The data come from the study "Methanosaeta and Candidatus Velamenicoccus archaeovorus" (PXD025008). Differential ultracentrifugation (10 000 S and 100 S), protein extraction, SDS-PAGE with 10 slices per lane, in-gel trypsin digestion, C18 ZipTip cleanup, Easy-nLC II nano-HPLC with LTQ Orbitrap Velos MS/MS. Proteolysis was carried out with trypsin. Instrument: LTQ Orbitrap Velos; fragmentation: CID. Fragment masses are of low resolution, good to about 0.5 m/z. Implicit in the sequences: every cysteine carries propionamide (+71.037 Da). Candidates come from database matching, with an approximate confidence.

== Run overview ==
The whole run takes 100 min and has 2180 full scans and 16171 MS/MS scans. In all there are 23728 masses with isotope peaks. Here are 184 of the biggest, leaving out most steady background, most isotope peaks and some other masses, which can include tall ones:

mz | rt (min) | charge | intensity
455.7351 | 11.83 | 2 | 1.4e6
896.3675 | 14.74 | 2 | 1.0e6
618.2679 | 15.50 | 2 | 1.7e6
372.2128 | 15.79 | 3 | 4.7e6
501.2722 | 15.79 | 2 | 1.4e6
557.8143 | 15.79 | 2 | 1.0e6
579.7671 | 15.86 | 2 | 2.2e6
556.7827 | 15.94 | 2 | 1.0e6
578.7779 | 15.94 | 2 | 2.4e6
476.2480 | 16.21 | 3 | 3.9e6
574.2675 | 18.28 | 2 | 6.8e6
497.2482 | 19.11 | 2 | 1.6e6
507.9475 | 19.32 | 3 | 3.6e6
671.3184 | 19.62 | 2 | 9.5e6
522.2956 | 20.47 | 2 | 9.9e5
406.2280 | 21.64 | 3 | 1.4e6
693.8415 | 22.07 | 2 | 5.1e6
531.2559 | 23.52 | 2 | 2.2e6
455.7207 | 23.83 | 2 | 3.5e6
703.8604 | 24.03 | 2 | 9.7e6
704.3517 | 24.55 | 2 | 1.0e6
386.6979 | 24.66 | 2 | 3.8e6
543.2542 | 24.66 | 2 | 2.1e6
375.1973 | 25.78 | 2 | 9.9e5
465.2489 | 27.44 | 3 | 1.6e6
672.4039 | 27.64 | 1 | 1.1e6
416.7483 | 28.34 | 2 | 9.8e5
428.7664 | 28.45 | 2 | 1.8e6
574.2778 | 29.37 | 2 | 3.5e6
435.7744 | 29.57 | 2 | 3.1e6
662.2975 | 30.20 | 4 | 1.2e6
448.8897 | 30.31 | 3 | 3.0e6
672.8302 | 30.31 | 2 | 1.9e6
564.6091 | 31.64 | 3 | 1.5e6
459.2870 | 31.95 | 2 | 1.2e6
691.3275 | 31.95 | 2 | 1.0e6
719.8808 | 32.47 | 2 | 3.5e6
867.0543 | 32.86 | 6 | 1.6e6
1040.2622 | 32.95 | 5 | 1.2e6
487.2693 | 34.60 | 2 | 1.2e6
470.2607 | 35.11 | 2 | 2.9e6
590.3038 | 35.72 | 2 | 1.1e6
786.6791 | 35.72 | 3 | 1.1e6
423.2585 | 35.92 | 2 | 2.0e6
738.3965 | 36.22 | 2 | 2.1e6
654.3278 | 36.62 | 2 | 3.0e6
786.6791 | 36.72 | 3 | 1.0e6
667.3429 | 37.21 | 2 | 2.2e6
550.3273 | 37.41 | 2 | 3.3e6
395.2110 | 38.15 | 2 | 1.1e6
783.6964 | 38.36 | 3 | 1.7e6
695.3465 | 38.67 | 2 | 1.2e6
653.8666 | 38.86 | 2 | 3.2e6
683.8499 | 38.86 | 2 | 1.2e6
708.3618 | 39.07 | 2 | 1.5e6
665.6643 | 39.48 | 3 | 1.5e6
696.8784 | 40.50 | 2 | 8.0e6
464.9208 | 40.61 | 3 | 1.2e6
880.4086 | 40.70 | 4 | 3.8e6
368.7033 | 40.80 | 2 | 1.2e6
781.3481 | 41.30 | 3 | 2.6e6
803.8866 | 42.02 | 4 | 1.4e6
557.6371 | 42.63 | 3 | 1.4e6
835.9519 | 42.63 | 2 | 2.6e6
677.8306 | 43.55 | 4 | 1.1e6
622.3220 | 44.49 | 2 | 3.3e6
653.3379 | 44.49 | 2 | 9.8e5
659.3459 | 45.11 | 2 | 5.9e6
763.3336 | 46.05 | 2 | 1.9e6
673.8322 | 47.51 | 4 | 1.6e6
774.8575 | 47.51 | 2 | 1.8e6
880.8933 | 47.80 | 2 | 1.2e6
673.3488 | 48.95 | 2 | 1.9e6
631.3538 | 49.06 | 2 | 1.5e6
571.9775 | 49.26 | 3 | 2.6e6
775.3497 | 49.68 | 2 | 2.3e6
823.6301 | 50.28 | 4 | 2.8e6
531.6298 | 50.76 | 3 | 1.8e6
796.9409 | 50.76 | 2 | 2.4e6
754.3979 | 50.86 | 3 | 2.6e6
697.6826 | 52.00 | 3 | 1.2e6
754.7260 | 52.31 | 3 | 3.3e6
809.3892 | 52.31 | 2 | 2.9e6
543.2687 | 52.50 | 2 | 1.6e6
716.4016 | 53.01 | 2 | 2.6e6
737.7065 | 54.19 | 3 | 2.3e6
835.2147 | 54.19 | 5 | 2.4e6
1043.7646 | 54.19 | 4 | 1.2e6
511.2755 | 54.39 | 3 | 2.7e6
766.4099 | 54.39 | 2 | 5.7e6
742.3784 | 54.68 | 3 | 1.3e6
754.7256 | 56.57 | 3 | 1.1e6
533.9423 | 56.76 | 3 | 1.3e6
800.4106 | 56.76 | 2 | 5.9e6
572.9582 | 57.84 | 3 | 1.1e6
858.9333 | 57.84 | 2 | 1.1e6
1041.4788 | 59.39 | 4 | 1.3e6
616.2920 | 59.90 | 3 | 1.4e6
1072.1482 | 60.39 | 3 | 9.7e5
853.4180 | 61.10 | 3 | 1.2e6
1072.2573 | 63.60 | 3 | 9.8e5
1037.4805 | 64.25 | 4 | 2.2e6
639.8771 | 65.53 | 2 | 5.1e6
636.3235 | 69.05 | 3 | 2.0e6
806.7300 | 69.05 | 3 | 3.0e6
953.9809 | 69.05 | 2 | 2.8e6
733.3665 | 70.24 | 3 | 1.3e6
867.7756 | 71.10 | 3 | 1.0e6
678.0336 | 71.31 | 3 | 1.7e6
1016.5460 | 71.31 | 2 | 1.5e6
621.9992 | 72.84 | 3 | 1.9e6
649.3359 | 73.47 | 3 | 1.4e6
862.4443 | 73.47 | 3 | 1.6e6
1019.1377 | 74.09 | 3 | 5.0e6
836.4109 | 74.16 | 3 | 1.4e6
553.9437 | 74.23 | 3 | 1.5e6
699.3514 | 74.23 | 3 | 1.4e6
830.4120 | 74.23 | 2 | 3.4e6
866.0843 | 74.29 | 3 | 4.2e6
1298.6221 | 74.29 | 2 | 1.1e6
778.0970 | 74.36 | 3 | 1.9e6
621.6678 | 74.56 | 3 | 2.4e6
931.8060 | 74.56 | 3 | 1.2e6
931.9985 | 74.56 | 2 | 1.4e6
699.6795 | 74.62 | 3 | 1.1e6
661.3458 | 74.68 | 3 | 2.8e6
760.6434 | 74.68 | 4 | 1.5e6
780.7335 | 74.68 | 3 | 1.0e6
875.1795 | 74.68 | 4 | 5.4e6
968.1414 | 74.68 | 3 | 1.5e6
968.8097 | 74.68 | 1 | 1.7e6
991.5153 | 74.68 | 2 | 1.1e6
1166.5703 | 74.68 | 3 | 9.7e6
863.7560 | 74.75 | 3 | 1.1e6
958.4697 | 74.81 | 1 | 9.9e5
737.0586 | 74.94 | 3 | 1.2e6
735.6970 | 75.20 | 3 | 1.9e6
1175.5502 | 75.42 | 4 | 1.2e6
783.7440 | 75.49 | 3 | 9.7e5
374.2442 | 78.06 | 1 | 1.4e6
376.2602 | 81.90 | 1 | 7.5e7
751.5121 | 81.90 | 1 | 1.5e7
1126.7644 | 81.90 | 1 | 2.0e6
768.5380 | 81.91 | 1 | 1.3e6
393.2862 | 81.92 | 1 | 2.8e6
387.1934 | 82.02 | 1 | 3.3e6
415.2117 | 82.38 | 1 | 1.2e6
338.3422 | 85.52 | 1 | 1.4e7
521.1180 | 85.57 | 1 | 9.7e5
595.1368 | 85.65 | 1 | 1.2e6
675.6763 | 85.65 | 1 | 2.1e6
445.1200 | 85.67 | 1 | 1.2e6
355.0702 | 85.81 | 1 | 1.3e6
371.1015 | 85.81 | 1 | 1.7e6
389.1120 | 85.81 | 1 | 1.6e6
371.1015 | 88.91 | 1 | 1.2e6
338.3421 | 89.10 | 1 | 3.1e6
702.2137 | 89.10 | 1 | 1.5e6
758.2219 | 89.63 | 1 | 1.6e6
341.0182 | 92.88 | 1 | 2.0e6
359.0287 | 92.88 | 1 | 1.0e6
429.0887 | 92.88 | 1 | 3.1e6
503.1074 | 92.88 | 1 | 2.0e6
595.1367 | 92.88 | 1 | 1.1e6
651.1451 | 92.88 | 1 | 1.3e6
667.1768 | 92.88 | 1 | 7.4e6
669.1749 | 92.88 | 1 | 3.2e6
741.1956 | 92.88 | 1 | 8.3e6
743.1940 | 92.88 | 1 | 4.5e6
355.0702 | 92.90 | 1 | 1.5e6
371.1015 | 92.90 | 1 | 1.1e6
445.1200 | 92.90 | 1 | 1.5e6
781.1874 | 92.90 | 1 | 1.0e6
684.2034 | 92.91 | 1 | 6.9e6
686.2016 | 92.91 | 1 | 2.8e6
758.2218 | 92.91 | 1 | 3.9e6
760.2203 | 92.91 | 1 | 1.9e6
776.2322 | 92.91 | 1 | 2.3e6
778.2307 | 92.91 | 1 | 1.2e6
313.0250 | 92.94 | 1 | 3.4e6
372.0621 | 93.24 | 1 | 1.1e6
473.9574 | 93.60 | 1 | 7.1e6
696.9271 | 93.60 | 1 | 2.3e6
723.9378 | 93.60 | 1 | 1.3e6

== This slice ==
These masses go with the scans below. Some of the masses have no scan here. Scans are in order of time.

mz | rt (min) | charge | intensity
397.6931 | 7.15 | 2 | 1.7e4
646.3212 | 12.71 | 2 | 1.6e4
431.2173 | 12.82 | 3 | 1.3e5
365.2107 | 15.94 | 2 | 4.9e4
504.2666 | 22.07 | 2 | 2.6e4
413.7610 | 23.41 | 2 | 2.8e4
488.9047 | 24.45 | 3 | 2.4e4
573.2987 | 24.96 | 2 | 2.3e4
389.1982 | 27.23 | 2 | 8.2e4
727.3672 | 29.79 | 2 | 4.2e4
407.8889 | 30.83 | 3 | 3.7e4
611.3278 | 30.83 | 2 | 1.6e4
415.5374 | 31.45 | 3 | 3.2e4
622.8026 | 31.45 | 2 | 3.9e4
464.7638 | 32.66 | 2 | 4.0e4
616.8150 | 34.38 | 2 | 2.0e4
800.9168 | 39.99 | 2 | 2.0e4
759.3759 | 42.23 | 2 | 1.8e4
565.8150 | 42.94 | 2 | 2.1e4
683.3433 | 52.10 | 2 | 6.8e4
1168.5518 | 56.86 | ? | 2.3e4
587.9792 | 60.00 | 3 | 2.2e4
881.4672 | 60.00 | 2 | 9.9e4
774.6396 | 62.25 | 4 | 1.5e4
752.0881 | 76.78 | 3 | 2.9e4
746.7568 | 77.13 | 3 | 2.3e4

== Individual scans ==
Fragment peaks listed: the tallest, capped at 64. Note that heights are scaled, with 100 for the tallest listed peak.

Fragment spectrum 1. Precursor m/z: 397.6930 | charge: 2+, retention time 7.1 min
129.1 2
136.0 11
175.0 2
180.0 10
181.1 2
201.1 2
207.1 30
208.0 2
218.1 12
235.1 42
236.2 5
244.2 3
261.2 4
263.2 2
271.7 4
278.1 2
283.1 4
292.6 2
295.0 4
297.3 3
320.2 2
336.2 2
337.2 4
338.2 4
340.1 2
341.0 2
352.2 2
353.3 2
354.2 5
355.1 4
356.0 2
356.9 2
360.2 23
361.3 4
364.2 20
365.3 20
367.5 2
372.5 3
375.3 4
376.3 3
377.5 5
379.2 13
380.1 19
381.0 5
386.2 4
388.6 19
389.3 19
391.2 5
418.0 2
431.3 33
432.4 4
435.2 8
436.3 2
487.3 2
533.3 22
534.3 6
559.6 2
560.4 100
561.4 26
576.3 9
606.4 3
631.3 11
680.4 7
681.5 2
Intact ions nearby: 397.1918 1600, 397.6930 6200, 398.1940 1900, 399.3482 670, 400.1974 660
Fragment assignments:
mz,ion
207.1,a2
235.1,b2
336.2,a3
360.2,y3
361.3,y3 M+1
364.2,b3
388.6,precursor-H2O²⁺
431.3,y4
432.4,y4 M+1
435.2,b4
436.3,b4 M+1
560.4,y5
561.4,y5 M+1
631.3,y6
Top hit: YAEAGQR (prob. 0.98)

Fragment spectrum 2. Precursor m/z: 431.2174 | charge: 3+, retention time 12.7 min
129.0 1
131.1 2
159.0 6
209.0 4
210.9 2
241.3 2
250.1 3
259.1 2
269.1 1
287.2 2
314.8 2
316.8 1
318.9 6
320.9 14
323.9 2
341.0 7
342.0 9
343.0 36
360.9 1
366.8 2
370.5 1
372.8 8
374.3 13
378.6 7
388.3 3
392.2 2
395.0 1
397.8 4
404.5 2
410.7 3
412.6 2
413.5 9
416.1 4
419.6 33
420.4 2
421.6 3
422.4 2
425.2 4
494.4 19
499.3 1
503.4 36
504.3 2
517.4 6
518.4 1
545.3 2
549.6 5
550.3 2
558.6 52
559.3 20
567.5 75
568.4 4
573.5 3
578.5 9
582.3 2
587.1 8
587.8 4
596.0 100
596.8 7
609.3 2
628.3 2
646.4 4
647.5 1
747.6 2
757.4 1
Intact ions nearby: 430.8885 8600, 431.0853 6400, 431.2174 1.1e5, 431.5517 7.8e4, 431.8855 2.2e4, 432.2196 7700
Fragment assignments:
mz,ion
159.0,b2
374.3,y6²⁺
416.1,b4
494.4,y8-H2O²⁺
503.4,y8²⁺
517.4,y4
518.4,y4 M+1
567.5,y9²⁺
573.5,b10²⁺
596.0,y10²⁺
Top hit: TGQEETEELKK (prob. 0.99)

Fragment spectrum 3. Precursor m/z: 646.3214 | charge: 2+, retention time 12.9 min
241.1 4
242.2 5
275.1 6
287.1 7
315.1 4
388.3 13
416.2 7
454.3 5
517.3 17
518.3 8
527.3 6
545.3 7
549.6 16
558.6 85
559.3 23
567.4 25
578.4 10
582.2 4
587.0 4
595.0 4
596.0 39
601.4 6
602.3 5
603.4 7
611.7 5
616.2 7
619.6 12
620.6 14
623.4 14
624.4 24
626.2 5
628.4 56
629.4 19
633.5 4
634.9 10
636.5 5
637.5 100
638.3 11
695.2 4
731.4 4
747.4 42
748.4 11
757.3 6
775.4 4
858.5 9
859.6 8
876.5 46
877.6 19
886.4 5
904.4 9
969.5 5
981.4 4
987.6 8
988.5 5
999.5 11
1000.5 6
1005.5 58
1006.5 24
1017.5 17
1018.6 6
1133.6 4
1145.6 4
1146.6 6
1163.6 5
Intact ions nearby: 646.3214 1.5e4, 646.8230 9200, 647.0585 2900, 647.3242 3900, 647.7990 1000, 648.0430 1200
The same neutral mass as scan 2, in a different charge state and at about the same time. The peaks in common include that scan's b4, y4, y9²⁺ and y10²⁺.
Fragment assignments:
mz,ion
275.1,y2
287.1,b3
388.3,y3
416.2,b4
517.3,y4
518.3,y4 M+1
527.3,b5-H2O
545.3,b5
567.4,y9²⁺
596.0,y10²⁺
637.5,precursor-H2O²⁺
747.4,y6
748.4,y6 M+1
757.3,b7-H2O
775.4,b7
858.5,y7-H2O
876.5,y7
877.6,y7 M+1
886.4,b8-H2O
904.4,b8
987.6,y8-H2O
999.5,b9-H2O
1005.5,y8
1006.5,y8 M+1
1017.5,b9
1018.6,b9 M+1
1133.6,y9
1145.6,b10
Top hit: TGQEETEELKK (prob. 0.99)

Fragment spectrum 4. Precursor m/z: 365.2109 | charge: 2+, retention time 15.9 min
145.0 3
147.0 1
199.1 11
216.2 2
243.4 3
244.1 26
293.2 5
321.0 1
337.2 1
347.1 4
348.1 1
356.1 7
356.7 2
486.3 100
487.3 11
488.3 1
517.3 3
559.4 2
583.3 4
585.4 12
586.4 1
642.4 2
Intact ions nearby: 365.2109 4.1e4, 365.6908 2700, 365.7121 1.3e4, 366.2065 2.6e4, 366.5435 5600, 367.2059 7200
Fragment assignments:
mz,ion
145.0,b2
216.2,a3
244.1,b3
293.2,y5²⁺
486.3,y4
487.3,y4 M+1
583.3,b6
585.4,y5
586.4,y5 M+1
642.4,y6
Top hit: SGVPLEK (prob. 0.85) or none of these (prob. 0.15)

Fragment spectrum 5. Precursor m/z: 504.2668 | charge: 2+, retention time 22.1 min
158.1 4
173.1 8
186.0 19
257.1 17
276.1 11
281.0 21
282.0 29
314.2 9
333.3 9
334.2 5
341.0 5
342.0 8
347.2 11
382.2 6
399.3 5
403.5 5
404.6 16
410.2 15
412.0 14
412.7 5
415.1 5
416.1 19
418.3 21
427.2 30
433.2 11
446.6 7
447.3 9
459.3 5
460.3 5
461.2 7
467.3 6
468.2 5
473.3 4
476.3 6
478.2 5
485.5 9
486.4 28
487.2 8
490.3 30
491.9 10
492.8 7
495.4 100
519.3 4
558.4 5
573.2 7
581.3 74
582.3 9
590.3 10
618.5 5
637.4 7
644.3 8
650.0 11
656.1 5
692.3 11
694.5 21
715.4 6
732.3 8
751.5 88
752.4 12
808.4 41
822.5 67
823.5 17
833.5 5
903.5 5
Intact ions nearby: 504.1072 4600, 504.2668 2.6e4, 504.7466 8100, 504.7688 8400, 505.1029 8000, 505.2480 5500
Fragment assignments:
mz,ion
186.0,b2
257.1,b3
276.1,y2
314.2,b4
347.2,y3
399.3,a5
410.2,b5-NH3
412.0,y8²⁺
418.3,y4
427.2,b5
447.3,y9²⁺
495.4,precursor-H2O²⁺
573.2,b6-NH3
581.3,y5
582.3,y5 M+1
590.3,b6
644.3,b7-NH3
694.5,y6
715.4,b8-NH3
732.3,b8
751.5,y7
752.4,y7 M+1
822.5,y8
823.5,y8 M+1
833.5,b9
Top hit: NAAGLYAATR (prob. 0.99)

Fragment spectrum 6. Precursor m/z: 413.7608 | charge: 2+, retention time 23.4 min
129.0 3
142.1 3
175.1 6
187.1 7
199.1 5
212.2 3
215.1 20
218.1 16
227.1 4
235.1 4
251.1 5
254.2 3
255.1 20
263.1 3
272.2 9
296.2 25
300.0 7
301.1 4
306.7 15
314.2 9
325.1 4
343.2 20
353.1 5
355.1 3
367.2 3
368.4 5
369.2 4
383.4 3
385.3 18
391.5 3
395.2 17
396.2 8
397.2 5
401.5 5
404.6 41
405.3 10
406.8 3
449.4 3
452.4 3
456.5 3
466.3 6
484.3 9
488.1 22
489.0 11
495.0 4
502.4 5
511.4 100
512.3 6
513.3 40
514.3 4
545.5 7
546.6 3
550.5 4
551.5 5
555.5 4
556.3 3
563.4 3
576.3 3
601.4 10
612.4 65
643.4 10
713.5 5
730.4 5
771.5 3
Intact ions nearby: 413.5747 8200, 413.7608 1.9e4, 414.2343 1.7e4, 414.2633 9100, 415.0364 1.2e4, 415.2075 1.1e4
Fragment assignments:
mz,ion
175.1,y1
187.1,a2
215.1,b2
254.2,y2-H2O
255.1,y2-NH3
272.2,y2
296.2,b3-H2O
306.7,y6²⁺
314.2,b3
343.2,y3
385.3,a4
395.2,b4-H2O
404.6,precursor-H2O²⁺
466.3,b5-H2O
484.3,b5
513.3,y5
514.3,y5 M+1
612.4,y6
713.5,y7
Top hit: ITVVAAPR (prob. 0.90)

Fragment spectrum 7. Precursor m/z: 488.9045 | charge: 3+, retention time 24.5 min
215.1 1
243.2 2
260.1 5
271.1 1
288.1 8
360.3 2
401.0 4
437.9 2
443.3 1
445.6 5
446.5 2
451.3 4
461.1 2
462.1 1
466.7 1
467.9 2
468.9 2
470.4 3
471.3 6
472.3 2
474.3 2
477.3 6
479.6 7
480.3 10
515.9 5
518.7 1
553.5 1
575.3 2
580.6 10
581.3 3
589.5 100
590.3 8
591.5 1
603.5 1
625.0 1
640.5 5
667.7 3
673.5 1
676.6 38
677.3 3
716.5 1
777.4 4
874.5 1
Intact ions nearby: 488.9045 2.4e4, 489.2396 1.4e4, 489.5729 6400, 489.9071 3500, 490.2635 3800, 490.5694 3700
Fragment assignments:
mz,ion
260.1,a2
288.1,b2
461.1,y4
515.9,y9²⁺
575.3,y5
580.6,y10-H2O²⁺
589.5,y10²⁺
676.6,y11²⁺
777.4,y7
Top hit: LCFRPSDNTQGR (prob. 0.99)

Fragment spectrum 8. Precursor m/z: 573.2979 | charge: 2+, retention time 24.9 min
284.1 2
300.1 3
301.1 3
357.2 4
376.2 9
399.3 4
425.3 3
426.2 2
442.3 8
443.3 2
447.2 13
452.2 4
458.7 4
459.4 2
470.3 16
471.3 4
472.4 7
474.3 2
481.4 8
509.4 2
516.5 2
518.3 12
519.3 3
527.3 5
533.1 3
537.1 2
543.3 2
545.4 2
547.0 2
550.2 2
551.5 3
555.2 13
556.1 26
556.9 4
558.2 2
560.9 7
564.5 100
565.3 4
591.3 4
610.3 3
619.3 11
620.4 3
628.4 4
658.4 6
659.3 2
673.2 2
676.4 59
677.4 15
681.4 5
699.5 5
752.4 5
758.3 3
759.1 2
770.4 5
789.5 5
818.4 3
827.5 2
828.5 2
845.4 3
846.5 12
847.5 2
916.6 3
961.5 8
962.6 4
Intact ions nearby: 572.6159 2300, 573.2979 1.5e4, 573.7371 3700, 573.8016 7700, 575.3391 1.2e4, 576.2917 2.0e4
Fragment assignments:
mz,ion
357.2,b4
376.2,y4
442.3,a5
447.2,y5
452.2,b5-H2O
470.3,b5
471.3,b5 M+1
481.4,y11²⁺
509.4,b6-H2O
518.3,y6
519.3,y6 M+1
527.3,b6
564.5,precursor-H2O²⁺
610.3,b7-H2O
619.3,y7
620.4,y7 M+1
628.4,b7
658.4,y8-H2O
676.4,y8
677.4,y8 M+1
681.4,b8-H2O
699.5,b8
752.4,b9-H2O
770.4,b9
789.5,y9
827.5,b10
828.5,y10-H2O
846.5,y10
847.5,y10 M+1
961.5,y11
962.6,y11 M+1
Top hit: LADGLGTAAGGSR (prob. 0.99)

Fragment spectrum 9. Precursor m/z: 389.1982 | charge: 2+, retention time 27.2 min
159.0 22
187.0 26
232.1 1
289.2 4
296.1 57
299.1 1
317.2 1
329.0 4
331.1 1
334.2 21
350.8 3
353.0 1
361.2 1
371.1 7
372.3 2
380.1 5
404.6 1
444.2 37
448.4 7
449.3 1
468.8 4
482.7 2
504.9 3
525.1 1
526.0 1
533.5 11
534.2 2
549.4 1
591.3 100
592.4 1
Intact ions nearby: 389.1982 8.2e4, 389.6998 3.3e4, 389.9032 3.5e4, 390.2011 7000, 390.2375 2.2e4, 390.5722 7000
Fragment assignments:
mz,ion
159.0,a2
187.0,b2
296.1,y5²⁺
334.2,b3
444.2,y4
591.3,y5
592.4,y5 M+1
Top hit: SVFPDGR (prob. 0.90)

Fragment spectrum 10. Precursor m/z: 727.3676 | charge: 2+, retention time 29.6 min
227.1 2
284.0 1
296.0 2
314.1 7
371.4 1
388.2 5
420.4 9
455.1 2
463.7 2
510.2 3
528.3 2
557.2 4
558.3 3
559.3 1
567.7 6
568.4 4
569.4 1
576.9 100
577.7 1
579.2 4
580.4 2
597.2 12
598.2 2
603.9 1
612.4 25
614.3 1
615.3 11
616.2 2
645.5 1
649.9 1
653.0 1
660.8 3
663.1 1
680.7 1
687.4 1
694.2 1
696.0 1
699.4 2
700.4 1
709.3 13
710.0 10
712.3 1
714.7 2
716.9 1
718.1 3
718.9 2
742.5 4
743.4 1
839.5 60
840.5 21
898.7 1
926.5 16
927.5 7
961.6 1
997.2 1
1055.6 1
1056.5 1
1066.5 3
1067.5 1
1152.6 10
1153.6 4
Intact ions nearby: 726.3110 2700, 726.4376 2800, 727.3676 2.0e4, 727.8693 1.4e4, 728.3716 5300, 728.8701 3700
Fragment assignments:
mz,ion
388.2,y3
420.4,y8²⁺
510.2,b5-H2O
576.9,y11²⁺
597.2,b6-H2O
612.4,y12²⁺
615.3,b6
616.2,b6 M+1
742.5,y7
743.4,y7 M+1
839.5,y8
840.5,y8 M+1
926.5,y9
927.5,y9 M+1
1066.5,b11
1067.5,b11 M+1
1152.6,y11
1153.6,y11 M+1
Top hit: ETAPESPPSGINVR (prob. 0.99)

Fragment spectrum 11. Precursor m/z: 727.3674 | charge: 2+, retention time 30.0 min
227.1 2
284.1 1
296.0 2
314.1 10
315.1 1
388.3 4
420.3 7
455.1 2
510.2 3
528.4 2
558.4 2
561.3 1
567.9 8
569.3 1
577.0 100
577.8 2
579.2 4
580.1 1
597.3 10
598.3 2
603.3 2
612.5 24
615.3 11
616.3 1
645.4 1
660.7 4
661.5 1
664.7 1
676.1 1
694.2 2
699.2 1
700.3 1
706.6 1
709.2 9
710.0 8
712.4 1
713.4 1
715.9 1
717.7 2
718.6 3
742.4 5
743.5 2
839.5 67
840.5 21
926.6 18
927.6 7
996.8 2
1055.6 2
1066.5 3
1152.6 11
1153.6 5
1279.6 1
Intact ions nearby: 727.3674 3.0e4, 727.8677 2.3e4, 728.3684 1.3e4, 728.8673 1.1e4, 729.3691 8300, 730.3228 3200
Same precursor as scan 10 and at about the same time. The peaks in common include scan 10's y3, y7, y8, y8²⁺, y9, y11, y11²⁺ and y12²⁺.
Fragment assignments:
mz,ion
388.3,y3
420.3,y8²⁺
510.2,b5-H2O
558.4,y5
567.9,y11-H2O²⁺
577.0,y11²⁺
597.3,b6-H2O
598.3,b6-H2O M+1
612.5,y12²⁺
615.3,b6
616.3,b6 M+1
645.4,y6
712.4,b7
718.6,precursor-H2O²⁺
742.4,y7
743.5,y7 M+1
839.5,y8
840.5,y8 M+1
926.6,y9
927.6,y9 M+1
1055.6,y10
1066.5,b11
1152.6,y11
1153.6,y11 M+1
Top hit: ETAPESPPSGINVR (prob. 0.99)

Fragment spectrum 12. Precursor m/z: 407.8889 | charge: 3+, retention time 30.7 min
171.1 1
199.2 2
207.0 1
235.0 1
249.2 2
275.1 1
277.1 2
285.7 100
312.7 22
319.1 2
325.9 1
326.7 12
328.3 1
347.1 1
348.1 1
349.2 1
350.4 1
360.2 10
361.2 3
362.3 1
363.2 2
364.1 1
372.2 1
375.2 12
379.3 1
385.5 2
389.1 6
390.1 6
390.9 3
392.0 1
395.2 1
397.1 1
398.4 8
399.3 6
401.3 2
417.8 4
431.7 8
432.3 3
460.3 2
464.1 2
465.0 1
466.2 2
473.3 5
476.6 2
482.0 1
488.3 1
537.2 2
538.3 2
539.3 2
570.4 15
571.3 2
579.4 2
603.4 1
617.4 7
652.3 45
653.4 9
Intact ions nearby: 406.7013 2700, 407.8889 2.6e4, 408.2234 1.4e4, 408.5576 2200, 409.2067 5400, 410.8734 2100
Fragment assignments:
mz,ion
285.7,y5²⁺
326.7,b6²⁺
360.2,y3
361.2,y3 M+1
375.2,b7²⁺
431.7,b8²⁺
464.1,b4-H2O
473.3,y4
570.4,y5
571.3,y5 M+1
652.3,b6
653.4,b6 M+1
Top hit: CHLGGIPLGQR (prob. 0.99)

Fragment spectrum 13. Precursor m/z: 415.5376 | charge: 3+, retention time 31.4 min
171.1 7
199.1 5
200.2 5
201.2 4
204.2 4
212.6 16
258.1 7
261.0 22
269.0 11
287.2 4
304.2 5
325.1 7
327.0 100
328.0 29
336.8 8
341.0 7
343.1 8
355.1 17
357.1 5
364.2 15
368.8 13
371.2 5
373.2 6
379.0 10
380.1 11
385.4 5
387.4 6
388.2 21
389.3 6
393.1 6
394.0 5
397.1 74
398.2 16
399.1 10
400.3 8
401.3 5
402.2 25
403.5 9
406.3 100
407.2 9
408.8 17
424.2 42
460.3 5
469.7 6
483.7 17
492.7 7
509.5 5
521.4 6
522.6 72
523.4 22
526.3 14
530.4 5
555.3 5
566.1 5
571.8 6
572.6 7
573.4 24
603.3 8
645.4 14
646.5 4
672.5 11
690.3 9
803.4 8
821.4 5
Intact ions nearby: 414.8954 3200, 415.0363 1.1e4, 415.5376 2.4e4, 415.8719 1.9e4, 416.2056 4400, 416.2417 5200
Fragment assignments:
mz,ion
204.2,y2
212.6,y4²⁺
258.1,b2-H2O
261.0,y3
336.8,b6-H2O²⁺
364.2,y7²⁺
371.2,b3-H2O
402.2,b7-H2O²⁺
406.3,y4-H2O
407.2,y4-H2O M+1
424.2,y4
483.7,b8-H2O²⁺
521.4,b9²⁺
555.3,y5
690.3,b6
821.4,b7
Top hit: KFIEDGMYGGK (prob. 0.99)

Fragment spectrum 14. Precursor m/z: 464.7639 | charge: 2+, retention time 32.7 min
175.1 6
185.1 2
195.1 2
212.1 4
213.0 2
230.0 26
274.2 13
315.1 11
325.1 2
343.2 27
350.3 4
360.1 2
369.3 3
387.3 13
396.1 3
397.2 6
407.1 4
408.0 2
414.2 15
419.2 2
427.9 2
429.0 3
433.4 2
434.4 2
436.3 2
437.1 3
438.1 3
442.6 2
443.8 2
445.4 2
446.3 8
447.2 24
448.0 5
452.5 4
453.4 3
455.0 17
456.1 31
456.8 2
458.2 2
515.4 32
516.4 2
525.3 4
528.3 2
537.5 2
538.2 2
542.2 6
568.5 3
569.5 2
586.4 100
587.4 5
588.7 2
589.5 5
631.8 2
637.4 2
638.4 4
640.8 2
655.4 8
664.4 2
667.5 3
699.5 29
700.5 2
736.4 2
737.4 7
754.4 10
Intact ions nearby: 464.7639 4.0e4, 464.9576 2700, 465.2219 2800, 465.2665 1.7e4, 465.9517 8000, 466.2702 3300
Fragment assignments:
mz,ion
175.1,y1
212.1,b2-H2O
230.0,b2
274.2,y2
315.1,a3
325.1,b3-H2O
343.2,b3
350.3,y6²⁺
369.3,y3-H2O
387.3,y3
396.1,b4-H2O
397.2,b4-NH3
414.2,b4
456.1,precursor-H2O²⁺
515.4,y4
516.4,y4 M+1
525.3,b5-NH3
542.2,b5
586.4,y5
587.4,y5 M+1
638.4,b6-NH3
655.4,b6
699.5,y6
700.5,y6 M+1
736.4,b7-H2O
737.4,b7-NH3
754.4,b7
Top hit: DNIAQIVR (prob. 0.99)

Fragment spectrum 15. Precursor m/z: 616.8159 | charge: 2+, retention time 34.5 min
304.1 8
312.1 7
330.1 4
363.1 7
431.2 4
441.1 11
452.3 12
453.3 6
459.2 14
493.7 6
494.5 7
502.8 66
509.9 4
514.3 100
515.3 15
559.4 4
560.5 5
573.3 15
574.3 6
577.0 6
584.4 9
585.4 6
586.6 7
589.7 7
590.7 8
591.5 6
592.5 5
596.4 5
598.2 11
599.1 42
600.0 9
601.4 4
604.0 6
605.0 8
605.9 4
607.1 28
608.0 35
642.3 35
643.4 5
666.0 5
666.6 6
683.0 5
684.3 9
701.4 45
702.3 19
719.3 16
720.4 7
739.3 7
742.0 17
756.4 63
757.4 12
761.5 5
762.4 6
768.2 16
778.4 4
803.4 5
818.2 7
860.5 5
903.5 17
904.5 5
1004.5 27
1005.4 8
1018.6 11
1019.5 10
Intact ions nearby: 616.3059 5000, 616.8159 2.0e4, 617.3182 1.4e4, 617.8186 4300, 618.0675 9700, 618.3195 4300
Fragment assignments:
mz,ion
304.1,y2
312.1,b3-H2O
330.1,b3
452.3,y7²⁺
459.2,b4-H2O
502.8,y8²⁺
514.3,y4
515.3,y4 M+1
573.3,b5-H2O
608.0,precursor-H2O²⁺
642.3,y5
643.4,y5 M+1
701.4,b6-H2O
719.3,b6
720.4,b6 M+1
739.3,y6-NH3
756.4,y6
757.4,y6 M+1
903.5,y7
904.5,y7 M+1
1004.5,y8
1005.4,y8 M+1
Top hit: EVTFNQPIER (prob. 0.99)

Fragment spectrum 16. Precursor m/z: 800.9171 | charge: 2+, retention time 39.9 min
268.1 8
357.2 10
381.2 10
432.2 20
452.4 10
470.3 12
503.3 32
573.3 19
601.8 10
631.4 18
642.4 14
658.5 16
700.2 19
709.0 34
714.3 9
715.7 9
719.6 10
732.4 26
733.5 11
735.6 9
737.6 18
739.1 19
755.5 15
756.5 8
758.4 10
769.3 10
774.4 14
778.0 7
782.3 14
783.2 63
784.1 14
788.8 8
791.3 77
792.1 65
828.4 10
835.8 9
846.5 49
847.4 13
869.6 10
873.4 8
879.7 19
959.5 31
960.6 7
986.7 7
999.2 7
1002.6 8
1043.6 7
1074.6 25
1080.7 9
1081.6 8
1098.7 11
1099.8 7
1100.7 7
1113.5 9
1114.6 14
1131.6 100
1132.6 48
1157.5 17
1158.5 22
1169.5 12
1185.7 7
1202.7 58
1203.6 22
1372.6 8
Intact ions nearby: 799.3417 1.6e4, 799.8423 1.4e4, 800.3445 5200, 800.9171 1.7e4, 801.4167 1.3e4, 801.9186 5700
Fragment assignments:
mz,ion
268.1,b3-H2O
432.2,y4
452.4,b5-H2O
470.3,b5
503.3,y5
601.8,y12²⁺
631.4,y6
642.4,b7
658.5,y13²⁺
709.0,y14²⁺
732.4,y7
733.5,y7 M+1
737.6,b8-H2O
755.5,b8
756.5,b8 M+1
828.4,y8-H2O
846.5,y8
847.4,y8 M+1
869.6,b9
959.5,y9
960.6,y9 M+1
1074.6,y10
1080.7,b11-H2O
1098.7,b11
1099.8,b11 M+1
1131.6,y11
1132.6,y11 M+1
1169.5,b12
1185.7,y12-NH3
1202.7,y12
1203.6,y12 M+1
Top hit: IATIAGDLNTQAGEAR (prob. 0.99)

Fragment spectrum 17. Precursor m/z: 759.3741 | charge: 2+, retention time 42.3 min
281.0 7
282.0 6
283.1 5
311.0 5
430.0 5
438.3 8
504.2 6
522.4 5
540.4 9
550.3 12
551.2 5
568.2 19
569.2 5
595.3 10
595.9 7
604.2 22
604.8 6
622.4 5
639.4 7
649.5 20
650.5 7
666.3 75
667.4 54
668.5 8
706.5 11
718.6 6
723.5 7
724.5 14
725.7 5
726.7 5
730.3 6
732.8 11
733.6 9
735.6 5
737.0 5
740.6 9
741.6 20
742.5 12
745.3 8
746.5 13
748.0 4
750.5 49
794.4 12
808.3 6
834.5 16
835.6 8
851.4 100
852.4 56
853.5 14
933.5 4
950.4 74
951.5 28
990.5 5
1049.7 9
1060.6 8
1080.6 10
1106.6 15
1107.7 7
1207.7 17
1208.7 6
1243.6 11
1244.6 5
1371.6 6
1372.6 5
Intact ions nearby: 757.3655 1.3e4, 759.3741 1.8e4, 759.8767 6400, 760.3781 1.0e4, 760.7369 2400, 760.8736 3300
Fragment assignments:
mz,ion
311.0,b2
438.3,y3
540.4,a5
550.3,b5-H2O
568.2,b5
569.2,y4
595.3,y11-H2O²⁺
604.2,y11²⁺
639.4,a6
666.3,y5
724.5,b7
725.7,b7 M+1
750.5,precursor-H2O²⁺
794.4,y6
851.4,y7
933.5,y8-NH3
950.4,y8
951.5,y8 M+1
1049.7,y9
1080.6,b10
1106.6,y10
1107.7,y10 M+1
1207.7,y11
1208.7,y11 M+1
1243.6,b11
1244.6,b11 M+1
1371.6,b12
1372.6,b12 M+1
Top hit: FYTGVVGQPMYQK (prob. 0.99)

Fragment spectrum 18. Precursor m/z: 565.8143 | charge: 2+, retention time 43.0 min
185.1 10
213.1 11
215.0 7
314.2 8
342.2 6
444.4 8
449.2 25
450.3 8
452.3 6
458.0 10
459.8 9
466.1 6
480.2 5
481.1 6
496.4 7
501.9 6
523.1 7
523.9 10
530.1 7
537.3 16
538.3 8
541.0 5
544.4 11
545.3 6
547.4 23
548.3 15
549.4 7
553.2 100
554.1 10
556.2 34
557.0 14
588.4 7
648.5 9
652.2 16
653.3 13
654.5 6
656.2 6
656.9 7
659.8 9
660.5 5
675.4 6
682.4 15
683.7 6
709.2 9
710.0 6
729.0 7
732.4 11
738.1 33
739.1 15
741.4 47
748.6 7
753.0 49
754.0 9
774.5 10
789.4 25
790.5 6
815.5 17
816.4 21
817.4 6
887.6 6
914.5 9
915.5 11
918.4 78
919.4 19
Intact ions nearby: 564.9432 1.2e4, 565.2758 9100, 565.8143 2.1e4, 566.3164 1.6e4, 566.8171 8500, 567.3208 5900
Fragment assignments:
mz,ion
185.1,a2
213.1,b2
314.2,a3
342.2,b3
449.2,y4
450.3,y4 M+1
459.8,y9²⁺
675.4,y6
682.4,b7
732.4,y7
789.4,y8
790.5,y8 M+1
918.4,y9
919.4,y9 M+1
Top hit: LVEGGILGNMK (prob. 0.99)

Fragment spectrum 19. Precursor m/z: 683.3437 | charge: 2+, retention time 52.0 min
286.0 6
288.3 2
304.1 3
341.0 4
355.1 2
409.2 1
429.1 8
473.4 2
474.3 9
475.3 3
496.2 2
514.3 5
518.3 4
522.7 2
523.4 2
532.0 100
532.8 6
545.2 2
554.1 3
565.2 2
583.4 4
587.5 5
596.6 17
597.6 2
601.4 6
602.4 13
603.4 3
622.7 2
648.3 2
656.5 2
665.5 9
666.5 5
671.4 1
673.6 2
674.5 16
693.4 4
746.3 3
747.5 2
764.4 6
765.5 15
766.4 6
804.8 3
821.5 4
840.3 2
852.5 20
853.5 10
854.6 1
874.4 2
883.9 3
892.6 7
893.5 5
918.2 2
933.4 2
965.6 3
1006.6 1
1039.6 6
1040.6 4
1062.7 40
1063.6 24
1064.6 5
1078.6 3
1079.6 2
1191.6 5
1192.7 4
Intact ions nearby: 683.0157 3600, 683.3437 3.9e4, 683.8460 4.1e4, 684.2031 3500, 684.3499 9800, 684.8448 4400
Fragment assignments:
mz,ion
288.3,y2
304.1,b3
474.3,y3
475.3,y3 M+1
496.2,b5-H2O
514.3,b5
532.0,y8²⁺
583.4,b6-H2O
596.6,y9²⁺
601.4,b6
602.4,y4
603.4,y4 M+1
674.5,precursor-H2O²⁺
746.3,b7-H2O
764.4,b7
765.5,y5
766.4,y5 M+1
852.5,y6
853.5,y6 M+1
874.4,b8-H2O
892.6,b8
965.6,y7
1062.7,y8
1063.6,y8 M+1
1078.6,b9
1079.6,b9 M+1
Top hit: SSEPLSYQWLR (prob. 0.99)

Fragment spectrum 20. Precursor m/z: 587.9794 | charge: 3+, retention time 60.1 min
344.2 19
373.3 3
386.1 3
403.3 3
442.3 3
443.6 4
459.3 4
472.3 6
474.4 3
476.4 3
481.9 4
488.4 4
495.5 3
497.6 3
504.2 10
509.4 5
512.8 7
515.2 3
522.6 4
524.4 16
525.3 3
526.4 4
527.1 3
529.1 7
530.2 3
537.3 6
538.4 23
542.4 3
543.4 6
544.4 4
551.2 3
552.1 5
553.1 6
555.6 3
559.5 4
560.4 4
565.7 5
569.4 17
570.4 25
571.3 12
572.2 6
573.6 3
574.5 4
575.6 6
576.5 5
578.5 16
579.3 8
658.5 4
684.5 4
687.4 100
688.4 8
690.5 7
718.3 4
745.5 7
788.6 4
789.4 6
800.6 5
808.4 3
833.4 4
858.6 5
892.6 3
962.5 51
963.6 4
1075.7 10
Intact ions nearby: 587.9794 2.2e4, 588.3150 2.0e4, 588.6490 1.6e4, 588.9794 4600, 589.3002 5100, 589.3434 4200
Fragment assignments:
mz,ion
344.2,y3-NH3 or y6²⁺
504.2,b5
538.4,b10²⁺
570.4,y10-H2O²⁺
687.4,y6
688.4,y6 M+1
718.3,b7
833.4,b8
962.5,b9
963.6,b9 M+1
1075.7,b10
Top hit: LAVGYTLDEIPNDITK (prob. 0.99)

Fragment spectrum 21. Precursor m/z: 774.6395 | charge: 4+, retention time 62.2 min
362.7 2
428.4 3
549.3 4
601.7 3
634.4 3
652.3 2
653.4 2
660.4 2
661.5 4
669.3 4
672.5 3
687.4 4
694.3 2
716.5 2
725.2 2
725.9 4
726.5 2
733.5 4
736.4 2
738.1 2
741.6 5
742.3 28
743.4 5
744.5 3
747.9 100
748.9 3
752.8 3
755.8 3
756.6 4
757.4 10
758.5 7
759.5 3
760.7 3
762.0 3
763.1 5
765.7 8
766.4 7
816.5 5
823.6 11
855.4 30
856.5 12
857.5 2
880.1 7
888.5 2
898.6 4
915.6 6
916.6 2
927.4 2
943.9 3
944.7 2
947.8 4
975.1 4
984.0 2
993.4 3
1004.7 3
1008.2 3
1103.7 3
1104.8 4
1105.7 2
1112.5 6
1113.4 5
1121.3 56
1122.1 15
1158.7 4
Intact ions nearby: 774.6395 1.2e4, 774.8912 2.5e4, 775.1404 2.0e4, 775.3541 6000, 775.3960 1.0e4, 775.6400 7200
Fragment assignments:
mz,ion
661.5,y5
742.3,b7
743.4,b7 M+1
747.9,y19³⁺
757.4,y6-H2O
823.6,y14²⁺
855.4,b8
856.5,b8 M+1
880.1,y15²⁺
888.5,y7
1121.3,y19²⁺
Top hit: HLGDFTAIPEQQISEQVKGELNQETQR (prob. 0.90)

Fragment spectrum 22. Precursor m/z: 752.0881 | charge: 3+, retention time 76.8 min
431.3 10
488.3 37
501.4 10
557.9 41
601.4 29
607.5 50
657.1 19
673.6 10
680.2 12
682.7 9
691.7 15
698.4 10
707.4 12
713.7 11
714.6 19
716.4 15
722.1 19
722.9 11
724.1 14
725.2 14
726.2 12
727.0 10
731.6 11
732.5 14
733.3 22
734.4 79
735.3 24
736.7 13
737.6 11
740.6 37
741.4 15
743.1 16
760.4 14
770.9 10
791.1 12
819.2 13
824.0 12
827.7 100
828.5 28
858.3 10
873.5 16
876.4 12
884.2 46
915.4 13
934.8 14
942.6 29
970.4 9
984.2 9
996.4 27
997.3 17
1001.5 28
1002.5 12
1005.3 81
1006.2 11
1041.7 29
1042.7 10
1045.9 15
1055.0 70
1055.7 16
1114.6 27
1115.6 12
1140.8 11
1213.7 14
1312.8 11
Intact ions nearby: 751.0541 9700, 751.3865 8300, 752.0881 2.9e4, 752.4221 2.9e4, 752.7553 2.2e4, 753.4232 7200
Fragment assignments:
mz,ion
431.3,y4
488.3,y5
557.9,b10²⁺
601.4,y6
607.5,b11²⁺
657.1,b12²⁺
691.7,y13²⁺
714.6,y7
760.4,b7
770.9,b14²⁺
827.7,b15²⁺
828.5,y8
873.5,b8
884.2,b16²⁺
942.6,y9
1001.5,b9
1002.5,b9 M+1
1005.3,b19²⁺
1041.7,y10
1042.7,y10 M+1
1055.0,b20²⁺
1114.6,b10
1115.6,b10 M+1
1140.8,y11
1213.7,b11
1312.8,b12
Top hit: VM(+15.99)ADVDLLQIVVNNLIGNAVK (prob. 0.99)

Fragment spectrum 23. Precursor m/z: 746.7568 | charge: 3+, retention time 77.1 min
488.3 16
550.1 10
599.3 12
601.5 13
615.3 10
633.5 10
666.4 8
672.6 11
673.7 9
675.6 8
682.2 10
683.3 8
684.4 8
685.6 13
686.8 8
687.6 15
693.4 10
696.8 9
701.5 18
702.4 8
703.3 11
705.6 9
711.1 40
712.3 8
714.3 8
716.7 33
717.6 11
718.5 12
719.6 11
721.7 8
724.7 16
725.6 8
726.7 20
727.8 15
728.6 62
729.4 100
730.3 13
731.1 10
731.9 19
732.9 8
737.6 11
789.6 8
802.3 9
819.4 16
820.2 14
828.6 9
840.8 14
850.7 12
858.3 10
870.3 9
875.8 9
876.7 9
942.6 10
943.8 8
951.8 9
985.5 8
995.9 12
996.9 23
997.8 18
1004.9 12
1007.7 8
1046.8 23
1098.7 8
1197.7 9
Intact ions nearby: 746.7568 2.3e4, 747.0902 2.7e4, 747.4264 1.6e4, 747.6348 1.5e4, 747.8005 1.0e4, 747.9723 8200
Relative to scan 22, this peptide measures about 15.99 Da lighter. The peaks in common include that scan's y5, y6, y7, y8 and y9. Shifted by that mass, divided by the ion's charge: scan 22's b9 to 985.5, b10 to 1098.7, b10²⁺ to 550.1, b11 to 1197.7, b11²⁺ to 599.3.
Fragment assignments:
mz,ion
488.3,y5
550.1,b10²⁺
599.3,b11²⁺
601.5,y6
714.3,y7
819.4,b15²⁺
828.6,y8
942.6,y9
985.5,b9
1004.9,y19²⁺
1046.8,b20²⁺
1098.7,b10
1197.7,b11
Top hit: VMADVDLLQIVVNNLIGNAVK (prob. 0.90)

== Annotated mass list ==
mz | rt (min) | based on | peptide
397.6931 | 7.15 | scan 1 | YAEAGQR
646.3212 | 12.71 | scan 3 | TGQEETEELKK
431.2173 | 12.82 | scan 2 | TGQEETEELKK
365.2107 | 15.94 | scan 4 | SGVPLEK
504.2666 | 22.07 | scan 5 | NAAGLYAATR
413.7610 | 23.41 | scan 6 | ITVVAAPR
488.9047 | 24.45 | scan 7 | LCFRPSDNTQGR
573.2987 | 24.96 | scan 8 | LADGLGTAAGGSR
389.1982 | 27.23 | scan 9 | SVFPDGR
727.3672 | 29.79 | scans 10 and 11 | ETAPESPPSGINVR
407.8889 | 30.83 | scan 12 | CHLGGIPLGQR
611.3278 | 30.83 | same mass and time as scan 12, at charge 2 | CHLGGIPLGQR
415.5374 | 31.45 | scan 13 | KFIEDGMYGGK
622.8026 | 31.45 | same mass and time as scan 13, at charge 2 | KFIEDGMYGGK
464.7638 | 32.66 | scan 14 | DNIAQIVR
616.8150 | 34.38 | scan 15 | EVTFNQPIER
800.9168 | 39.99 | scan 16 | IATIAGDLNTQAGEAR
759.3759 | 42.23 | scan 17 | FYTGVVGQPMYQK
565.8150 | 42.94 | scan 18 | LVEGGILGNMK
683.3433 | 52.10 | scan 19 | SSEPLSYQWLR
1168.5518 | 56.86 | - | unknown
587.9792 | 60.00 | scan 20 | LAVGYTLDEIPNDITK
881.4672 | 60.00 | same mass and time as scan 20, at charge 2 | LAVGYTLDEIPNDITK
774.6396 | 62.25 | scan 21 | HLGDFTAIPEQQISEQVKGELNQETQR
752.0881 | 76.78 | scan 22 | VM(+15.99)ADVDLLQIVVNNLIGNAVK
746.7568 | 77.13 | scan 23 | VMADVDLLQIVVNNLIGNAVK